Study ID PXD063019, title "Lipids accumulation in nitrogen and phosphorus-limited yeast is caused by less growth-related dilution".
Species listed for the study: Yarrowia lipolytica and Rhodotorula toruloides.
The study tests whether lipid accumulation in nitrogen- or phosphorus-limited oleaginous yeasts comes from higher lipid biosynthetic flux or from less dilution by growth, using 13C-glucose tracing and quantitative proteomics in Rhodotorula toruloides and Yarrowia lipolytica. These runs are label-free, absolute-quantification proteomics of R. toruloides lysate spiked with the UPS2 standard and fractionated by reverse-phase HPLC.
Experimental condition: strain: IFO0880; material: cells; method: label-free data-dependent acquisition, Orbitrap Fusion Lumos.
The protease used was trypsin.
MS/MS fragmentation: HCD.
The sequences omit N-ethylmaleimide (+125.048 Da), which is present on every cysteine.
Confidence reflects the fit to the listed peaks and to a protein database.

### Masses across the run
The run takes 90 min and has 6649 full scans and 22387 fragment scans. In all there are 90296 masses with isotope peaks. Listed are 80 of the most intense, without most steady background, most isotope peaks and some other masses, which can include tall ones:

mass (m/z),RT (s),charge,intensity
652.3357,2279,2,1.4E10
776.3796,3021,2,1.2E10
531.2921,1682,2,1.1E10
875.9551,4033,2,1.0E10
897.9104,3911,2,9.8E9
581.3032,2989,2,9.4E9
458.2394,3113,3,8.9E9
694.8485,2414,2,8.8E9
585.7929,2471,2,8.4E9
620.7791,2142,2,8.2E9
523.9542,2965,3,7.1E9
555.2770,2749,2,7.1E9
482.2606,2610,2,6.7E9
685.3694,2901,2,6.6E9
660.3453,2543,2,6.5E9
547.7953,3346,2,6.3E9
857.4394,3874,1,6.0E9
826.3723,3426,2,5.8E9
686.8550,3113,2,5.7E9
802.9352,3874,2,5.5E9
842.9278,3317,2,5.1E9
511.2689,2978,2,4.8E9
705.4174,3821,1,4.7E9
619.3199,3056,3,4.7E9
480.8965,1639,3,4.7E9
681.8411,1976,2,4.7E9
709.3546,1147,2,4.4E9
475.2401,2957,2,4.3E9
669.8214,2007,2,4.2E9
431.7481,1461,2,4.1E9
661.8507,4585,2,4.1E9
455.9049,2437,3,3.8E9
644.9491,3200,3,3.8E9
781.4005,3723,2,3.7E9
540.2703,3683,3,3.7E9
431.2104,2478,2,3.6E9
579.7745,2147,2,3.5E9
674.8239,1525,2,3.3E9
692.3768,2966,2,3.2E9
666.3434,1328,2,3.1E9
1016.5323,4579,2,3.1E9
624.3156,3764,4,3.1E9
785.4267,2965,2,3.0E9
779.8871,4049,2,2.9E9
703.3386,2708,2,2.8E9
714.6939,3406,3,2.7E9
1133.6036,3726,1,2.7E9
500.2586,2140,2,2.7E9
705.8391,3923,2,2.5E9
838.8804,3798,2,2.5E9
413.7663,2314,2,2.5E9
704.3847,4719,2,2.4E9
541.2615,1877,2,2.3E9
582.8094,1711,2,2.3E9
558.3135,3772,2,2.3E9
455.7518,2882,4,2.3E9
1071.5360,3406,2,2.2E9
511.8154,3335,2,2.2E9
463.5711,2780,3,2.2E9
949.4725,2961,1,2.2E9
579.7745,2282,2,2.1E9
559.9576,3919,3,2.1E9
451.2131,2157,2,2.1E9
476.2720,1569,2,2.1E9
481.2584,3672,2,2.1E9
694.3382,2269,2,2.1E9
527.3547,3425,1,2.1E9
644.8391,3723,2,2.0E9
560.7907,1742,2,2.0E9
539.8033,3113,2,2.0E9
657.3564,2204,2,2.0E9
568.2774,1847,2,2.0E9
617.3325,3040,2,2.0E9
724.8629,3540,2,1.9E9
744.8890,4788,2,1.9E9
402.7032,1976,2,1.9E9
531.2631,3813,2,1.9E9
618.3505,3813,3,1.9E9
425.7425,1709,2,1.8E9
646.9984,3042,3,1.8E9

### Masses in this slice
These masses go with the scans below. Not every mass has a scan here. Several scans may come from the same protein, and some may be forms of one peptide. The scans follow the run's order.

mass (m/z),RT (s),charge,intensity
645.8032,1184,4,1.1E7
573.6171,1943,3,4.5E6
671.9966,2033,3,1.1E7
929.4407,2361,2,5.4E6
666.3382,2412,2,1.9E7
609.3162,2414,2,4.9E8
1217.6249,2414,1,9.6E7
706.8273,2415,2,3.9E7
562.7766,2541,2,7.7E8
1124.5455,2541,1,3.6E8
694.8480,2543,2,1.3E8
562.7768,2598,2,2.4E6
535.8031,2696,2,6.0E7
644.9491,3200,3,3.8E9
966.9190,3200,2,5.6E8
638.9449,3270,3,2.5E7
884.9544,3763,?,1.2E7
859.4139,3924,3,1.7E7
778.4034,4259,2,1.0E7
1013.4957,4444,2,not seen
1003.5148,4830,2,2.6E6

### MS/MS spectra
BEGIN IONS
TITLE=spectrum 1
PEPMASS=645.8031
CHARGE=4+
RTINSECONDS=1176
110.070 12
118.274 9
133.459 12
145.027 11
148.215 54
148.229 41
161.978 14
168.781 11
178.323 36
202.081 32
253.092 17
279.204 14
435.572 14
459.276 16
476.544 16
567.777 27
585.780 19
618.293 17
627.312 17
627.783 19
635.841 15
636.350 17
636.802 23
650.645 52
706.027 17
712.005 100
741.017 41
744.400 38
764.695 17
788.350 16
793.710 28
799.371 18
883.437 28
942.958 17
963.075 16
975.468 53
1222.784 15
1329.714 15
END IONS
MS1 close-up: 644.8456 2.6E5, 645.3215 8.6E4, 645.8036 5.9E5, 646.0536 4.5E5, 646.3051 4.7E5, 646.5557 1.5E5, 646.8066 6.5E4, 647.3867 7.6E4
Peak identities: y21+++ at 712.005 | y19++ at 975.468 | y19+++ at 650.645 | y22+++ at 741.017 | y6 at 744.400 | b2 at 202.081 | y17++ at 883.437 | y24+++ at 793.710 | y10++ at 567.777 | y15++ at 799.371 | y23+++ at 764.695 | y18+++ at 618.293 | imm H at 110.070
Top candidate: NSSASPSPSPAHSPAADSTSPTNERK
Estimated confidence: strong, 90%
Competing matches: n/a

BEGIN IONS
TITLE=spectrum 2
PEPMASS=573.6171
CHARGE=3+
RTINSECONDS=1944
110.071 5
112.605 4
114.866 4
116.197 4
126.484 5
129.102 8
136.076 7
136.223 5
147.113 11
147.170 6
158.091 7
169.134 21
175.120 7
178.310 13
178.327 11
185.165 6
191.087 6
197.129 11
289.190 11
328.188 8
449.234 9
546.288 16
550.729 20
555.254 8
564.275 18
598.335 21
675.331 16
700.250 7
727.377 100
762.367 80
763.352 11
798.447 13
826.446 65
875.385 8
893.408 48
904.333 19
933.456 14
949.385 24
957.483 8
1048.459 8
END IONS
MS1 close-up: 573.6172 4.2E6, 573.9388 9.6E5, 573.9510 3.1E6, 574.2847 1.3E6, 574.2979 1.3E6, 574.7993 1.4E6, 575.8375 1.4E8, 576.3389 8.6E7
Peak identities: b7 at 727.377 | y7 at 762.367 | b8 at 826.446 | y8 at 893.408 | b6 at 598.335 | y6 at 675.331 | y5 at 546.288 | a8 at 798.447 | y1 at 147.113 | y3 at 289.190 | y8-H2O at 875.385 | b9 at 957.483 | y1-H2O at 129.102
Top candidate: IREGAAEVMSEEQAAK
Estimated confidence: very strong, 99%
Competing matches: n/a

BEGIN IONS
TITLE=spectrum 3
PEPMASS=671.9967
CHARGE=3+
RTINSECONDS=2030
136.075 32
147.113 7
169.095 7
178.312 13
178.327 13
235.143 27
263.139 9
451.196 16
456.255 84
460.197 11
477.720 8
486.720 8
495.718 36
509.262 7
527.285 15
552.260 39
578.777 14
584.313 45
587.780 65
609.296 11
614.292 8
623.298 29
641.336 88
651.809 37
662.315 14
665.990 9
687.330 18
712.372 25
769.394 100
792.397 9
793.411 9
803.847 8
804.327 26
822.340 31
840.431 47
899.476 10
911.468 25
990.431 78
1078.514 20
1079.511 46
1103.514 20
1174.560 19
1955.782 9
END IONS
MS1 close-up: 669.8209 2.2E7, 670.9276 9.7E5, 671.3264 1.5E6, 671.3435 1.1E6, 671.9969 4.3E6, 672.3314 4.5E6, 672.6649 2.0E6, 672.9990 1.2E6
Peak identities: y9 at 769.394 | y7 at 641.336 | y4 at 456.255 | b10 at 990.431 | b12++ at 587.780 | y10 at 840.431 | y6 at 584.313 | b11++ at 552.260 | b14++ at 651.809 | b10++ at 495.718 | b8 at 822.340 | b13++ at 623.298 | b8-H2O at 804.327 | y11 at 911.468 | y8 at 712.372 | b11 at 1103.514 | b12 at 1174.560 | b15++ at 687.330 | b9-H2O++ at 451.196 | b12-H2O++ at 578.777 | b9++ at 460.197 | p-H2O+++ at 665.990 | b13-H2O++ at 614.292 | PA internal at 169.095
Top candidate: RASMDSSSPALAAGAGGAPPSR
Estimated confidence: very strong, 99%
Competing matches: n/a

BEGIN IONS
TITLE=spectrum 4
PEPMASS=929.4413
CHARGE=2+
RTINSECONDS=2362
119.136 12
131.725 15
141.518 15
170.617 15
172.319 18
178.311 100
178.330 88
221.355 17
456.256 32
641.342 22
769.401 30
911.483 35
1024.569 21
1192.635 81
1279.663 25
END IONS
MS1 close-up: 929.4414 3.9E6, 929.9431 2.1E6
Compared with scan 3, the neutral mass is about 156.10 Da lighter. Shared peaks include scan 3's y4, y7, y9 and y11.
Peak identities: y14 at 1192.635 | y11 at 911.483 | y4 at 456.256 | y9 at 769.401 | y15 at 1279.663 | y7 at 641.342 | y12 at 1024.569
Top candidate: ASMDSSSPALAAGAGGAPPSR
Estimated confidence: strong, 90%
Competing matches: n/a

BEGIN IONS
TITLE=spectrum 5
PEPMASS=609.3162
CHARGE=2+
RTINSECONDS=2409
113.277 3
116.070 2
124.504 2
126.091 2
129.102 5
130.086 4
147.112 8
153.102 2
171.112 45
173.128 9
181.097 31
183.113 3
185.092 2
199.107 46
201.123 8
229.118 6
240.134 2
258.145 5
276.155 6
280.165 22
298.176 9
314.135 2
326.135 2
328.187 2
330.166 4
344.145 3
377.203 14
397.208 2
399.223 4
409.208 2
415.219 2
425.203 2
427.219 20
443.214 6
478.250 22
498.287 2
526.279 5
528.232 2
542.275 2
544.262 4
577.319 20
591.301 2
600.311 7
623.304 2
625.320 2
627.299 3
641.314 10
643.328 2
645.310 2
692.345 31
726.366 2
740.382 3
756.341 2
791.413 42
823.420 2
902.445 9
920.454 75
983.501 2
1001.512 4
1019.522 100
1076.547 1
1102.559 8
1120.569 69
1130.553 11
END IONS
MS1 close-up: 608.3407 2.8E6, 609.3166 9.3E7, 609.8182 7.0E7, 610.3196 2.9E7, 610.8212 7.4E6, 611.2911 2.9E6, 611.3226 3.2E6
Peak identities: y9 at 1019.522 | y8 at 920.454 | y10 at 1120.569 | b2 at 199.107 | a2 at 171.112 | y7 at 791.413 | y6 at 692.345 | b2-H2O at 181.097 | y4 at 478.250 | b3-H2O at 280.165 | y5 at 577.319 | b4 at 427.219 | y3 at 377.203 | b6 at 641.314 | TV-CO internal at 173.128 | y8-H2O at 902.445 | b3 at 298.176 | TV internal at 201.123 | y1 at 147.112 | y10-H2O at 1102.559 | p-H2O++ at 600.311 | VE internal at 229.118 | y2 at 276.155 | VEVD internal at 443.214 | y2-H2O at 258.145 | y1-H2O at 129.102 | a4 at 399.223 | TVE internal at 330.166 | y1-NH3 at 130.086 | y9-H2O at 1001.512 | EVD internal at 344.145 | b7 at 740.382 | TV-H2O internal at 183.113 | b4-H2O at 409.208 | EVD-H2O internal at 326.135 | b6-H2O at 623.304 | b8-H2O at 823.420 | VDVT internal at 415.219 | VEV internal at 328.187
Top candidate: PTVEVDVTTEK
Estimated confidence: very strong, 99%
Competing matches: n/a

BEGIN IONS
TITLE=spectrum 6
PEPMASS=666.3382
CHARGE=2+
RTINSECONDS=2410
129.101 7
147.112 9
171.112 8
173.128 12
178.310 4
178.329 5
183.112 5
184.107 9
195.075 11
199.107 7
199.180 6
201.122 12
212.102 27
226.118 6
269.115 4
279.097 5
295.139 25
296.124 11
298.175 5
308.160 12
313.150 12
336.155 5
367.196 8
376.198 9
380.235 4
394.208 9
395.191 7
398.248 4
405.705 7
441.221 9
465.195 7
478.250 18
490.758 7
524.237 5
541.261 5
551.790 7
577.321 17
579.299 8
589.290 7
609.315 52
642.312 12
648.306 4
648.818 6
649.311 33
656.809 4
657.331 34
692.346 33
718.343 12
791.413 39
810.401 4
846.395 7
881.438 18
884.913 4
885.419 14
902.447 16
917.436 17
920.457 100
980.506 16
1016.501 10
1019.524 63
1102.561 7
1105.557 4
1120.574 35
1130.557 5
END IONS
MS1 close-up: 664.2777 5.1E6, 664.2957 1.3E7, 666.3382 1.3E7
Relative to scan 5, the neutral mass is about 114.04 Da heavier. The peaks in common include that scan's y1, y4, y5, y6, y7, y8, y9 and y10. Moved by the same mass: that scan's b2 to 313.150 (b3 here), b4 to 541.261 (b5 here).
Peak identities: y8 at 920.457 | y9 at 1019.524 | y11++ at 609.315 | y7 at 791.413 | y10 at 1120.574 | p-H2O++ at 657.331 | y6 at 692.346 | b2 at 212.102 | b3-H2O at 295.139 | y4 at 478.250 | y5 at 577.321 | y8-H2O at 902.447 | b3 at 313.150 | TV internal at 201.122 | TV-CO internal at 173.128 | b3-NH3 at 296.124 | b2-NH3 at 195.075 | b4-H2O at 394.208 | y1 at 147.112 | a2 at 184.107 | PT-CO internal at 171.112 | PT internal at 199.107 | y1-H2O at 129.101 | y10-H2O at 1102.561 | b4-NH3 at 395.191 | PTV internal at 298.175 | TV-H2O internal at 183.112 | b5-NH3 at 524.237 | b5 at 541.261
Top candidate: NPTVEVDVTTEK
Estimated confidence: very strong, 99%
Competing matches: n/a

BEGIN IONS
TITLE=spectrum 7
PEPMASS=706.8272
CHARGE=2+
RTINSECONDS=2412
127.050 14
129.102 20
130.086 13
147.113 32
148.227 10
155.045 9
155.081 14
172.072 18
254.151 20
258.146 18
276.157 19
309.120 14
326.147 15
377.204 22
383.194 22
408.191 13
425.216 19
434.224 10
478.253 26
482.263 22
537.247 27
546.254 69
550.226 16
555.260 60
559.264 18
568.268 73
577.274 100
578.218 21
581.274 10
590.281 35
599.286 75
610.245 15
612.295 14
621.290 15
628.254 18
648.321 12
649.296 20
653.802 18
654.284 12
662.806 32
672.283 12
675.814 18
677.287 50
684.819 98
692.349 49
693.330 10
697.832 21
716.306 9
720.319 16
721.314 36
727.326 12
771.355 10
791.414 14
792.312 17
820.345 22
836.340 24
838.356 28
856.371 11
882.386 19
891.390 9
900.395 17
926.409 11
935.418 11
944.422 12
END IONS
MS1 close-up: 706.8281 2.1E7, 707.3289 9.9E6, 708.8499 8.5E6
Against scan 6, this peptide measures about 80.98 Da heavier. Recurring here: scan 6's y1, y4, y6 and y7.
Peak identities: y6 at 692.349 | b7 at 721.314 | y1 at 147.113 | y4 at 478.253 | b8 at 836.340 | y3 at 377.204 | p-H2O++ at 697.832 | y1-H2O at 129.102 | y2 at 276.157 | y2-H2O at 258.146 | b2 at 172.072 | y11++ at 621.290 | y7 at 791.414 | y11-H2O++ at 612.295 | y1-NH3 at 130.086 | y8 at 944.422 | y8-H2O at 926.409 | b9 at 935.418 | b2-NH3 at 155.045
Top candidate: GNPTVEVDVTTEK with an aluminium ion in place of three protons (+23.958 Da) (unlocalised)
Estimated confidence: strong, 90%
Competing matches: n/a

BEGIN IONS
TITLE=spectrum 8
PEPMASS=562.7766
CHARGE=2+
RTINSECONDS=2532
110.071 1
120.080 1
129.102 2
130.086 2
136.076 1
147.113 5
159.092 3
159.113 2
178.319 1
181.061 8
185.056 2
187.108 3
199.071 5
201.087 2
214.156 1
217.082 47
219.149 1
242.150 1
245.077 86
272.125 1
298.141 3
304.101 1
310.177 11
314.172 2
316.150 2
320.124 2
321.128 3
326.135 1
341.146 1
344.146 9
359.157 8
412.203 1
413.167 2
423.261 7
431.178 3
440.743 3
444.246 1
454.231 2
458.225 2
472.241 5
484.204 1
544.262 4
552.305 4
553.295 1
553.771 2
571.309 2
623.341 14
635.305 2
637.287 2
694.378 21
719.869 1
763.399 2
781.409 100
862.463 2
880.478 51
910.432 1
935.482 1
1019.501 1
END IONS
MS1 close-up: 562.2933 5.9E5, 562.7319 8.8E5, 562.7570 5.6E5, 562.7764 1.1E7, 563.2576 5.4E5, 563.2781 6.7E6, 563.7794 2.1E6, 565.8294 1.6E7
Peak identities: y7 at 781.409 | b2 at 245.077 | y8 at 880.478 | a2 at 217.082 | y6 at 694.378 | y5 at 623.341 | y2 at 310.177 | b3 at 344.146 | SAAE internal at 359.157 | y3 at 423.261 | y1 at 147.113 | y4 at 552.305 | VS internal at 187.108 | b4 at 431.178 | y8++ at 440.743 | y1-H2O at 129.102 | p-H2O++ at 553.771 | b4-H2O at 413.167 | VS-CO internal at 159.113 | y1-NH3 at 130.086 | a3 at 316.150 | AEI internal at 314.172 | AE internal at 201.087 | y7-H2O at 763.399 | y8-H2O at 862.463 | b3-H2O at 326.135 | AAE internal at 272.125 | imm Y at 136.076 | b5-H2O at 484.204
Top candidate: DEVSAAEIYK
Estimated confidence: very strong, 99%
Competing matches: n/a

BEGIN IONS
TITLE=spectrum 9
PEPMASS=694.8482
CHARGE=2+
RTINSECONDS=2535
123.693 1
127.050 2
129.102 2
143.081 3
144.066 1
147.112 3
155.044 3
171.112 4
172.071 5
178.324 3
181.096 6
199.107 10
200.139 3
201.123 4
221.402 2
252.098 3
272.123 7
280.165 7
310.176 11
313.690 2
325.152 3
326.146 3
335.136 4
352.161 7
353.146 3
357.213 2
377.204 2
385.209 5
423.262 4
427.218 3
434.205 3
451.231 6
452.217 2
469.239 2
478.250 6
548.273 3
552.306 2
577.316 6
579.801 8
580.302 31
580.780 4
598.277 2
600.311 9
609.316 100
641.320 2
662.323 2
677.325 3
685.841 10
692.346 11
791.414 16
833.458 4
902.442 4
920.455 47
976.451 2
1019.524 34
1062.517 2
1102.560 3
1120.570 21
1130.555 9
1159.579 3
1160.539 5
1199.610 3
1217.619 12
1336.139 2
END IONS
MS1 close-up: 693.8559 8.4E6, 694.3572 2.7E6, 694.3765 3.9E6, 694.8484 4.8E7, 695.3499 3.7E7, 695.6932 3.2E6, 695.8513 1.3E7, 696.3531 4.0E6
Relative to scan 7, the neutral mass is about 23.96 Da lighter. The peaks in common include that scan's b2, y1, y3, y4, y6 and y7. Shifted by that mass, divided by the ion's charge: scan 7's y8 to 920.455, y11++ to 609.316.
Peak identities: y11++ at 609.316 | y8 at 920.455 | y9 at 1019.524 | y10 at 1120.570 | y7 at 791.414 | y11 at 1217.619 | y6 at 692.346 | p-H2O++ at 685.841 | PT internal at 199.107 | y11-H2O++ at 600.311 | b4-H2O at 352.161 | PT-H2O internal at 181.096 | b5-H2O at 451.231 | y4 at 478.250 | y5 at 577.316 | b2 at 172.071 | PT-CO internal at 171.112 | y8-H2O at 902.442 | TV internal at 201.123 | PTVE internal at 427.218 | y1 at 147.112 | y11-H2O at 1199.610 | b4-NH3 at 353.146 | b2-NH3 at 155.044 | b3-NH3 at 252.098 | y10-H2O at 1102.560 | y3 at 377.204 | y1-H2O at 129.102 | b6 at 598.277 | b5 at 469.239 | b5-NH3 at 452.217
Top candidate: GNPTVEVDVTTEK
Estimated confidence: very strong, 99%
Competing matches: n/a

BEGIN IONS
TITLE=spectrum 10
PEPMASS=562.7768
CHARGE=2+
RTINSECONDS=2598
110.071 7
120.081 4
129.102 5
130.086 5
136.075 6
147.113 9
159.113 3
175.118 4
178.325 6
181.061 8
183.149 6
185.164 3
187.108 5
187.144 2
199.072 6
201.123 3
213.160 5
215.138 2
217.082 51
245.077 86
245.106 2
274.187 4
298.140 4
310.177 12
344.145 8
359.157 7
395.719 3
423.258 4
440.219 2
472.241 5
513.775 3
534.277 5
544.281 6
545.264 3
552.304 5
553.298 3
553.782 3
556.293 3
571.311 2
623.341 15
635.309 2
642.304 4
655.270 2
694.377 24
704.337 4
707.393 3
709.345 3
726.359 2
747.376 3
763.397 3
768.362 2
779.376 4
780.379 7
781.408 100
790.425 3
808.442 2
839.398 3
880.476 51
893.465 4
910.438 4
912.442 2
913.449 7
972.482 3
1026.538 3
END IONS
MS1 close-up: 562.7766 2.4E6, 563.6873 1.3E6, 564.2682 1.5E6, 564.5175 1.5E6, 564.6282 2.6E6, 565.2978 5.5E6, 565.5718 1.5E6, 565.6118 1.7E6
Same precursor as scan 8. Shared peaks include that scan's y1, y2, y3, y4, y5, y6, y7 and y8.
Peak identities: y7 at 781.408 | b2 at 245.077 | a2 at 217.082 | y8 at 880.476 | y6 at 694.377 | y5 at 623.341 | y2 at 310.177 | y1 at 147.113 | b3 at 344.145 | SAAE internal at 359.157 | imm Y at 136.075 | y1-NH3 at 130.086 | y1-H2O at 129.102 | VS internal at 187.108 | y4 at 552.304 | y3 at 423.258 | VS-CO internal at 159.113 | y7-H2O at 763.397
Top candidate: DEVSAAEIYK
Estimated confidence: very strong, 99%
Competing matches: n/a

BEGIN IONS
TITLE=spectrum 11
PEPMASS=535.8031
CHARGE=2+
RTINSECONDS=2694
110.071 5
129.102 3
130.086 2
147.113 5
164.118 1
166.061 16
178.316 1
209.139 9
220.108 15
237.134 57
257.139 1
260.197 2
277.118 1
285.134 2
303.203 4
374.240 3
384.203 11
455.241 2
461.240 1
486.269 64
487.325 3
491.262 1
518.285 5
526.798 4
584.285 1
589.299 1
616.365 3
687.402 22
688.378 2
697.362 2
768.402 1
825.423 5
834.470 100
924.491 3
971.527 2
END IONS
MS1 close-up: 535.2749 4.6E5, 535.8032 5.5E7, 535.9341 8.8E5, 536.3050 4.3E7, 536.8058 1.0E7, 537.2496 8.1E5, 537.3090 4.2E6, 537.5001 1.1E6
Peak identities: y8 at 834.470 | y9++ at 486.269 | b2 at 237.134 | y7 at 687.402 | b3 at 384.203 | a2 at 209.139 | imm H at 110.071 | y1 at 147.113 | b8 at 825.423 | y3 at 303.203 | p-H2O++ at 526.798 | y6 at 616.365 | b9 at 924.491 | y4 at 374.240 | y1-H2O at 129.102 | y5 at 487.325 | y9 at 971.527 | y1-NH3 at 130.086 | HF internal at 285.134 | b6 at 697.362 | b4 at 455.241 | b7 at 768.402 | b5 at 584.285 | HF-CO internal at 257.139 | FAEL internal at 461.240
Top candidate: VHFAELAGVK
Estimated confidence: very strong, 99%
Competing matches: n/a

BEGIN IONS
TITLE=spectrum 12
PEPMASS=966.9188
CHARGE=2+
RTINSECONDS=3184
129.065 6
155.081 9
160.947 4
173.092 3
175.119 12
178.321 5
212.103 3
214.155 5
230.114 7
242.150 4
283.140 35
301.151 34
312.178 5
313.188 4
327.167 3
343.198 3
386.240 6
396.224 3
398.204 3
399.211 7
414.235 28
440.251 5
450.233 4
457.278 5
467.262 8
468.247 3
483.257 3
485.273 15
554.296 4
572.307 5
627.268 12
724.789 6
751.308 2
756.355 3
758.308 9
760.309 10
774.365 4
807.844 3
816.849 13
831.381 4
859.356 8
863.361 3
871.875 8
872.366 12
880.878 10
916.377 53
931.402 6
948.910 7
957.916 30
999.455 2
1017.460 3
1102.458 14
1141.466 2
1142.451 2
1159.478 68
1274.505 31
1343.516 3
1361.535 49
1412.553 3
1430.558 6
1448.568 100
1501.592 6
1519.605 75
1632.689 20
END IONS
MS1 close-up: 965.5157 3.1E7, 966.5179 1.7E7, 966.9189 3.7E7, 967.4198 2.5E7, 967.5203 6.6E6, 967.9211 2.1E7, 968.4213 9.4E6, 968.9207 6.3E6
Peak identities: y12 at 1448.568 | y13 at 1519.605 | y9 at 1159.478 | y7 at 916.377 | y11 at 1361.535 | b3-H2O at 283.140 | b3 at 301.151 | y10 at 1274.505 | p-H2O++ at 957.916 | b4 at 414.235 | y14 at 1632.689 | b5 at 485.273 | y8 at 1102.458 | y14++ at 816.849 | y4 at 627.268 | y15-NH3++ at 872.366 | y1 at 175.119 | y15++ at 880.878 | y13++ at 760.309 | y5 at 758.308 | b2-H2O at 155.081 | y6 at 859.356 | y15-H2O++ at 871.875 | b5-H2O at 467.262 | y3 at 399.211 | TQ internal at 230.114 | y12-H2O at 1430.558 | y12++ at 724.789 | y13-H2O at 1501.592 | a4 at 386.240 | y16++ at 931.402 | b6 at 572.307 | a5 at 457.278 | y2 at 312.178 | QL-CO internal at 214.155 | b6-H2O at 554.296 | QL internal at 242.150 | b9 at 831.381 | QLA internal at 313.188 | b8 at 774.365 | b5-NH3 at 468.247 | TQ-H2O internal at 212.103 | b10 at 1017.460 | TQL internal at 343.198 | b2 at 173.092 | b4-H2O at 396.224 | y14-H2O++ at 807.844 | b8-H2O at 756.355 | y11-H2O at 1343.516 | y9-NH3 at 1142.451 | y13-H2O++ at 751.308 | y9-H2O at 1141.466 | b10-H2O at 999.455
Top candidate: ATQLASSDGWGTMCSHR
Estimated confidence: very strong, 99%
Competing matches: n/a

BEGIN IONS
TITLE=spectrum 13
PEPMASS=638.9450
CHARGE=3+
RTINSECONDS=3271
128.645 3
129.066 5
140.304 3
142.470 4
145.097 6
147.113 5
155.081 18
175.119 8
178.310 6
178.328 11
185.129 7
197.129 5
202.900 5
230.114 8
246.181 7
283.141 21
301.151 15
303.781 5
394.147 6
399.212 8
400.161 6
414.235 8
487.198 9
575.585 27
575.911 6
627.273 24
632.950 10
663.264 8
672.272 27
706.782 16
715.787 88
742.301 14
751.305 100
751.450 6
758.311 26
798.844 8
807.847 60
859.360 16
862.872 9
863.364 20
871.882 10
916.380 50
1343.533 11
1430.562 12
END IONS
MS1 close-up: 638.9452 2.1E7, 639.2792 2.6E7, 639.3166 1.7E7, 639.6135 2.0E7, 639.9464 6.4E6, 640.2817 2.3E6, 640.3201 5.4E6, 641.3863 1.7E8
Peak identities: y13++ at 751.305 | y12++ at 715.787 | y14++ at 807.847 | y7 at 916.380 | y11++ at 672.272 | y5 at 758.311 | y4 at 627.273 | b3-H2O at 283.141 | y15-NH3++ at 863.364 | b2-H2O at 155.081 | y6 at 859.360 | y12-H2O++ at 706.782 | b3 at 301.151 | y13-H2O++ at 742.301 | y12 at 1430.562 | y11 at 1343.533 | y15++ at 871.882 | p-H2O+++ at 632.950 | y15-H2O++ at 862.872 | y14-H2O++ at 798.844 | y1 at 175.119 | b4 at 414.235 | y3 at 399.212 | TQ internal at 230.114 | y11-H2O++ at 663.264 | LA internal at 185.129 | a2 at 145.097
Top candidate: ATQLASSD[-18.0106]GWGTMCSHR
Estimated confidence: weak, 50%
Competing matches: ATQLASS[-18.0106]DGWGTMCSHR (weak, 40%)
The fragments leave the site open.

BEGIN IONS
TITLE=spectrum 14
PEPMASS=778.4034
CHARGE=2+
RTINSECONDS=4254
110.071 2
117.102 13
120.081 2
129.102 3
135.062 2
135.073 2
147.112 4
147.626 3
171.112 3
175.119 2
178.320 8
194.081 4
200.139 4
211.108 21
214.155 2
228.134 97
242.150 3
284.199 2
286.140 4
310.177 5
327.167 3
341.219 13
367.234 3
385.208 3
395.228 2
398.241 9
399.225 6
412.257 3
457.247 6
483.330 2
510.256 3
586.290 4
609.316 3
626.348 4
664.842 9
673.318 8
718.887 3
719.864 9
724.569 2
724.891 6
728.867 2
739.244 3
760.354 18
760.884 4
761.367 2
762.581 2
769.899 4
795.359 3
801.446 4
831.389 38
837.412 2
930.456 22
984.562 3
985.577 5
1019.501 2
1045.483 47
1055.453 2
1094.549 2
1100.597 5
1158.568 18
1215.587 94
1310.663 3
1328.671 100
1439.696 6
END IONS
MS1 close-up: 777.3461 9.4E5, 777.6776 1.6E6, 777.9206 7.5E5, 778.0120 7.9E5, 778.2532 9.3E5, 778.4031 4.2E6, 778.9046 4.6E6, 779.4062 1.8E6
Peak identities: y12 at 1328.671 | b2 at 228.134 | y11 at 1215.587 | y9 at 1045.483 | y7 at 831.389 | y8 at 930.456 | b2-NH3 at 211.108 | y10 at 1158.568 | y6 at 760.354 | b3 at 341.219 | b4 at 398.241 | y12++ at 664.842 | y13-H2O++ at 719.864 | y5 at 673.318 | IGLD internal at 399.225 | y13-NH3 at 1439.696 | y3 at 457.247 | y2 at 310.177 | a2 at 200.139 | y1 at 147.112 | y4 at 586.290 | b6 at 626.348 | GLD internal at 286.140 | p-NH3++ at 769.899 | QI internal at 242.150 | QIGL internal at 412.257 | GLDV internal at 385.208 | y12-H2O at 1310.663 | y1-H2O at 129.102 | b6-NH3 at 609.316 | IG internal at 171.112 | y13++ at 728.867 | imm F at 120.081 | IGL internal at 284.199 | QI-CO internal at 214.155
Top candidate: VQIGLDVASSEFYK
Estimated confidence: very strong, 99%
Competing matches: n/a

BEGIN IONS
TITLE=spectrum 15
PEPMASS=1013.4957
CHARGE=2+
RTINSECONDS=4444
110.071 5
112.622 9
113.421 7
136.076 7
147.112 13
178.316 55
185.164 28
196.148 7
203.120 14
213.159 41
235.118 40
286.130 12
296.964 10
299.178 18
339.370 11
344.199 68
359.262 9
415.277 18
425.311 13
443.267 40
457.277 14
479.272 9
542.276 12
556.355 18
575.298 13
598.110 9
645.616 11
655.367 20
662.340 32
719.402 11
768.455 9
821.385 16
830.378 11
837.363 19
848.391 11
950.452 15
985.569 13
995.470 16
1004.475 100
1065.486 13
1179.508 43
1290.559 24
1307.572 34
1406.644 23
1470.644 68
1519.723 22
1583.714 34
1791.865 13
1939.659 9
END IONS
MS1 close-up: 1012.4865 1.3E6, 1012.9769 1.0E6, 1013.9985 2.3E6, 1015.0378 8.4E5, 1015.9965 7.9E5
Peak identities: p-H2O++ at 1004.475 | b3 at 344.199 | y12 at 1470.644 | y10 at 1179.508 | b2 at 213.159 | b4 at 443.267 | y11 at 1307.572 | y13 at 1583.714 | a2 at 185.164 | y11-NH3 at 1290.559 | y12-CH4SO at 1406.644 | y13-CH4SO at 1519.723 | y7 at 837.363 | b5 at 556.355 | y8 at 950.452 | y1 at 147.112 | y5 at 575.298 | y9 at 1065.486 | b6 at 719.402 | imm Y at 136.076
Top candidate: VLMVLYQNDIM[+15.9949]DEDAIK
Estimated confidence: very strong, 99%
Competing matches: n/a

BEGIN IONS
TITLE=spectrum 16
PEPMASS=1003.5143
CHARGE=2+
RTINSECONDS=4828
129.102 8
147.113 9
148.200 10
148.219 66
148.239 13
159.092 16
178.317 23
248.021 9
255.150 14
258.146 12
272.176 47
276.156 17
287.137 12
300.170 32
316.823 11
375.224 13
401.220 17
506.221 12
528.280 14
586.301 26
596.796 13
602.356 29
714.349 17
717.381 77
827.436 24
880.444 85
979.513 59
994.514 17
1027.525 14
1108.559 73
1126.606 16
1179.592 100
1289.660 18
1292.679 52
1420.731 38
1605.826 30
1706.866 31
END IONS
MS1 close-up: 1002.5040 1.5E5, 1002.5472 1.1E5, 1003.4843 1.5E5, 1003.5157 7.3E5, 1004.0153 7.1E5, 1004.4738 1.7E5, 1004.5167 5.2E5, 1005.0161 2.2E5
Peak identities: y10 at 1179.592 | y7 at 880.444 | y6 at 717.381 | y9 at 1108.559 | y8 at 979.513 | y11 at 1292.679 | a2 at 272.176 | y12 at 1420.731 | b2 at 300.170 | y15 at 1706.866 | y14 at 1605.826 | y5 at 602.356 | b5 at 586.301 | b7 at 827.436 | b11 at 1289.660 | b3 at 401.220 | y2 at 276.156 | b6 at 714.349 | p-H2O++ at 994.514 | imm W at 159.092 | b10 at 1126.606 | b9 at 1027.525 | y3 at 375.224 | TGQ internal at 287.137 | y2-H2O at 258.146 | y1 at 147.113 | y1-H2O at 129.102
Top candidate: WLTGQQLAEVYN[+0.9840]NLVEK
Estimated confidence: strong, 95%
Competing matches: n/a

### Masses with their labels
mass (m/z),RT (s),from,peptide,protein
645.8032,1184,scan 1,NSSASPSPSPAHSPAADSTSPTNERK,BY PROTMAP: gi|342319977|gb|EGU11922.1| putative Telomere maintenance protein [Rhodotorula glutinis ATCC 204091] (A0A0K3CJQ7)
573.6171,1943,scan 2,IREGAAEVMSEEQAAK,RHTO0S18e00474g1_1 (A0A061BEP9)
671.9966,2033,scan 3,RASMDSSSPALAAGAGGAPPSR,BY PROTMAP: gi|342319977|gb|EGU11922.1| putative Telomere maintenance protein [Rhodotorula glutinis ATCC 204091] (A0A0K3CJQ7)
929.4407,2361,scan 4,ASMDSSSPALAAGAGGAPPSR,BY PROTMAP: gi|342319977|gb|EGU11922.1| putative Telomere maintenance protein [Rhodotorula glutinis ATCC 204091] (A0A0K3CJQ7)
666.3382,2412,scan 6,NPTVEVDVTTEK,phosphopyruvate hydratase (A0A2T0AIZ8)
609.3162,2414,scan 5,PTVEVDVTTEK,phosphopyruvate hydratase (A0A2T0AIZ8)
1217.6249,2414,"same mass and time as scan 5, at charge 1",PTVEVDVTTEK,phosphopyruvate hydratase (A0A2T0AIZ8)
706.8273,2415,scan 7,"GNPTVEVDVTTEK plus an aluminium ion in place of three protons (+23.958 Da), site not determined",phosphopyruvate hydratase (A0A2T0AIZ8)
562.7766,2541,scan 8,DEVSAAEIYK,RHTO0S18e00474g1_1 (A0A061BEP9)
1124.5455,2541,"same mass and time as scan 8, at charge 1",DEVSAAEIYK,RHTO0S18e00474g1_1 (A0A061BEP9)
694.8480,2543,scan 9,GNPTVEVDVTTEK,phosphopyruvate hydratase (A0A2T0AIZ8)
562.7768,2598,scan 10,DEVSAAEIYK,RHTO0S18e00474g1_1 (A0A061BEP9)
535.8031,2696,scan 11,VHFAELAGVK,phosphopyruvate hydratase (A0A2T0AIZ8)
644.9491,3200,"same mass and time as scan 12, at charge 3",ATQLASSDGWGTMCSHR,phosphopyruvate hydratase (A0A2T0AIZ8)
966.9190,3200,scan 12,ATQLASSDGWGTMCSHR,phosphopyruvate hydratase (A0A2T0AIZ8)
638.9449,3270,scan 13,ATQLASSD[-18.0106]GWGTMCSHR (site uncertain),phosphopyruvate hydratase (A0A2T0AIZ8)
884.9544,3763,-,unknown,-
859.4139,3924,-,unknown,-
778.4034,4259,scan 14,VQIGLDVASSEFYK,phosphopyruvate hydratase (A0A2T0AIZ8)
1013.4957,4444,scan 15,VLMVLYQNDIM[+15.9949]DEDAIK,RHTO0S18e00474g1_1 (A0A061BEP9)
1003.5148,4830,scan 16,WLTGQQLAEVYN[+0.9840]NLVEK,phosphopyruvate hydratase (A0A2T0AIZ8)

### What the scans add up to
- Scans 1, 3 and 4: 3 peptides of BY PROTMAP: gi|342319977|gb|EGU11922.1| putative Telomere maintenance protein [Rhodotorula glutinis ATCC 204091] (FGENESH: predicted gene_9.99, A0A0K3CJQ7). These scans cover residues 272-297 and 1017-1038 of its 1050 residues.
- Scans 2, 8, 10 and 15: 3 peptides of RHTO0S18e00474g1_1 (RHTO0S_18e00474g, A0A061BEP9). These scans cover residues 185-200, 261-270 and 343-359 of its 403 residues.
- Scans 5, 6, 7, 9, 11, 12, 13, 14 and 16: 7 peptides of phosphopyruvate hydratase (AAT19DRAFT_9037, A0A2T0AIZ8). These scans cover residues 43-55, 159-168, 268-281, 299-315 and 385-401 of its 473 residues.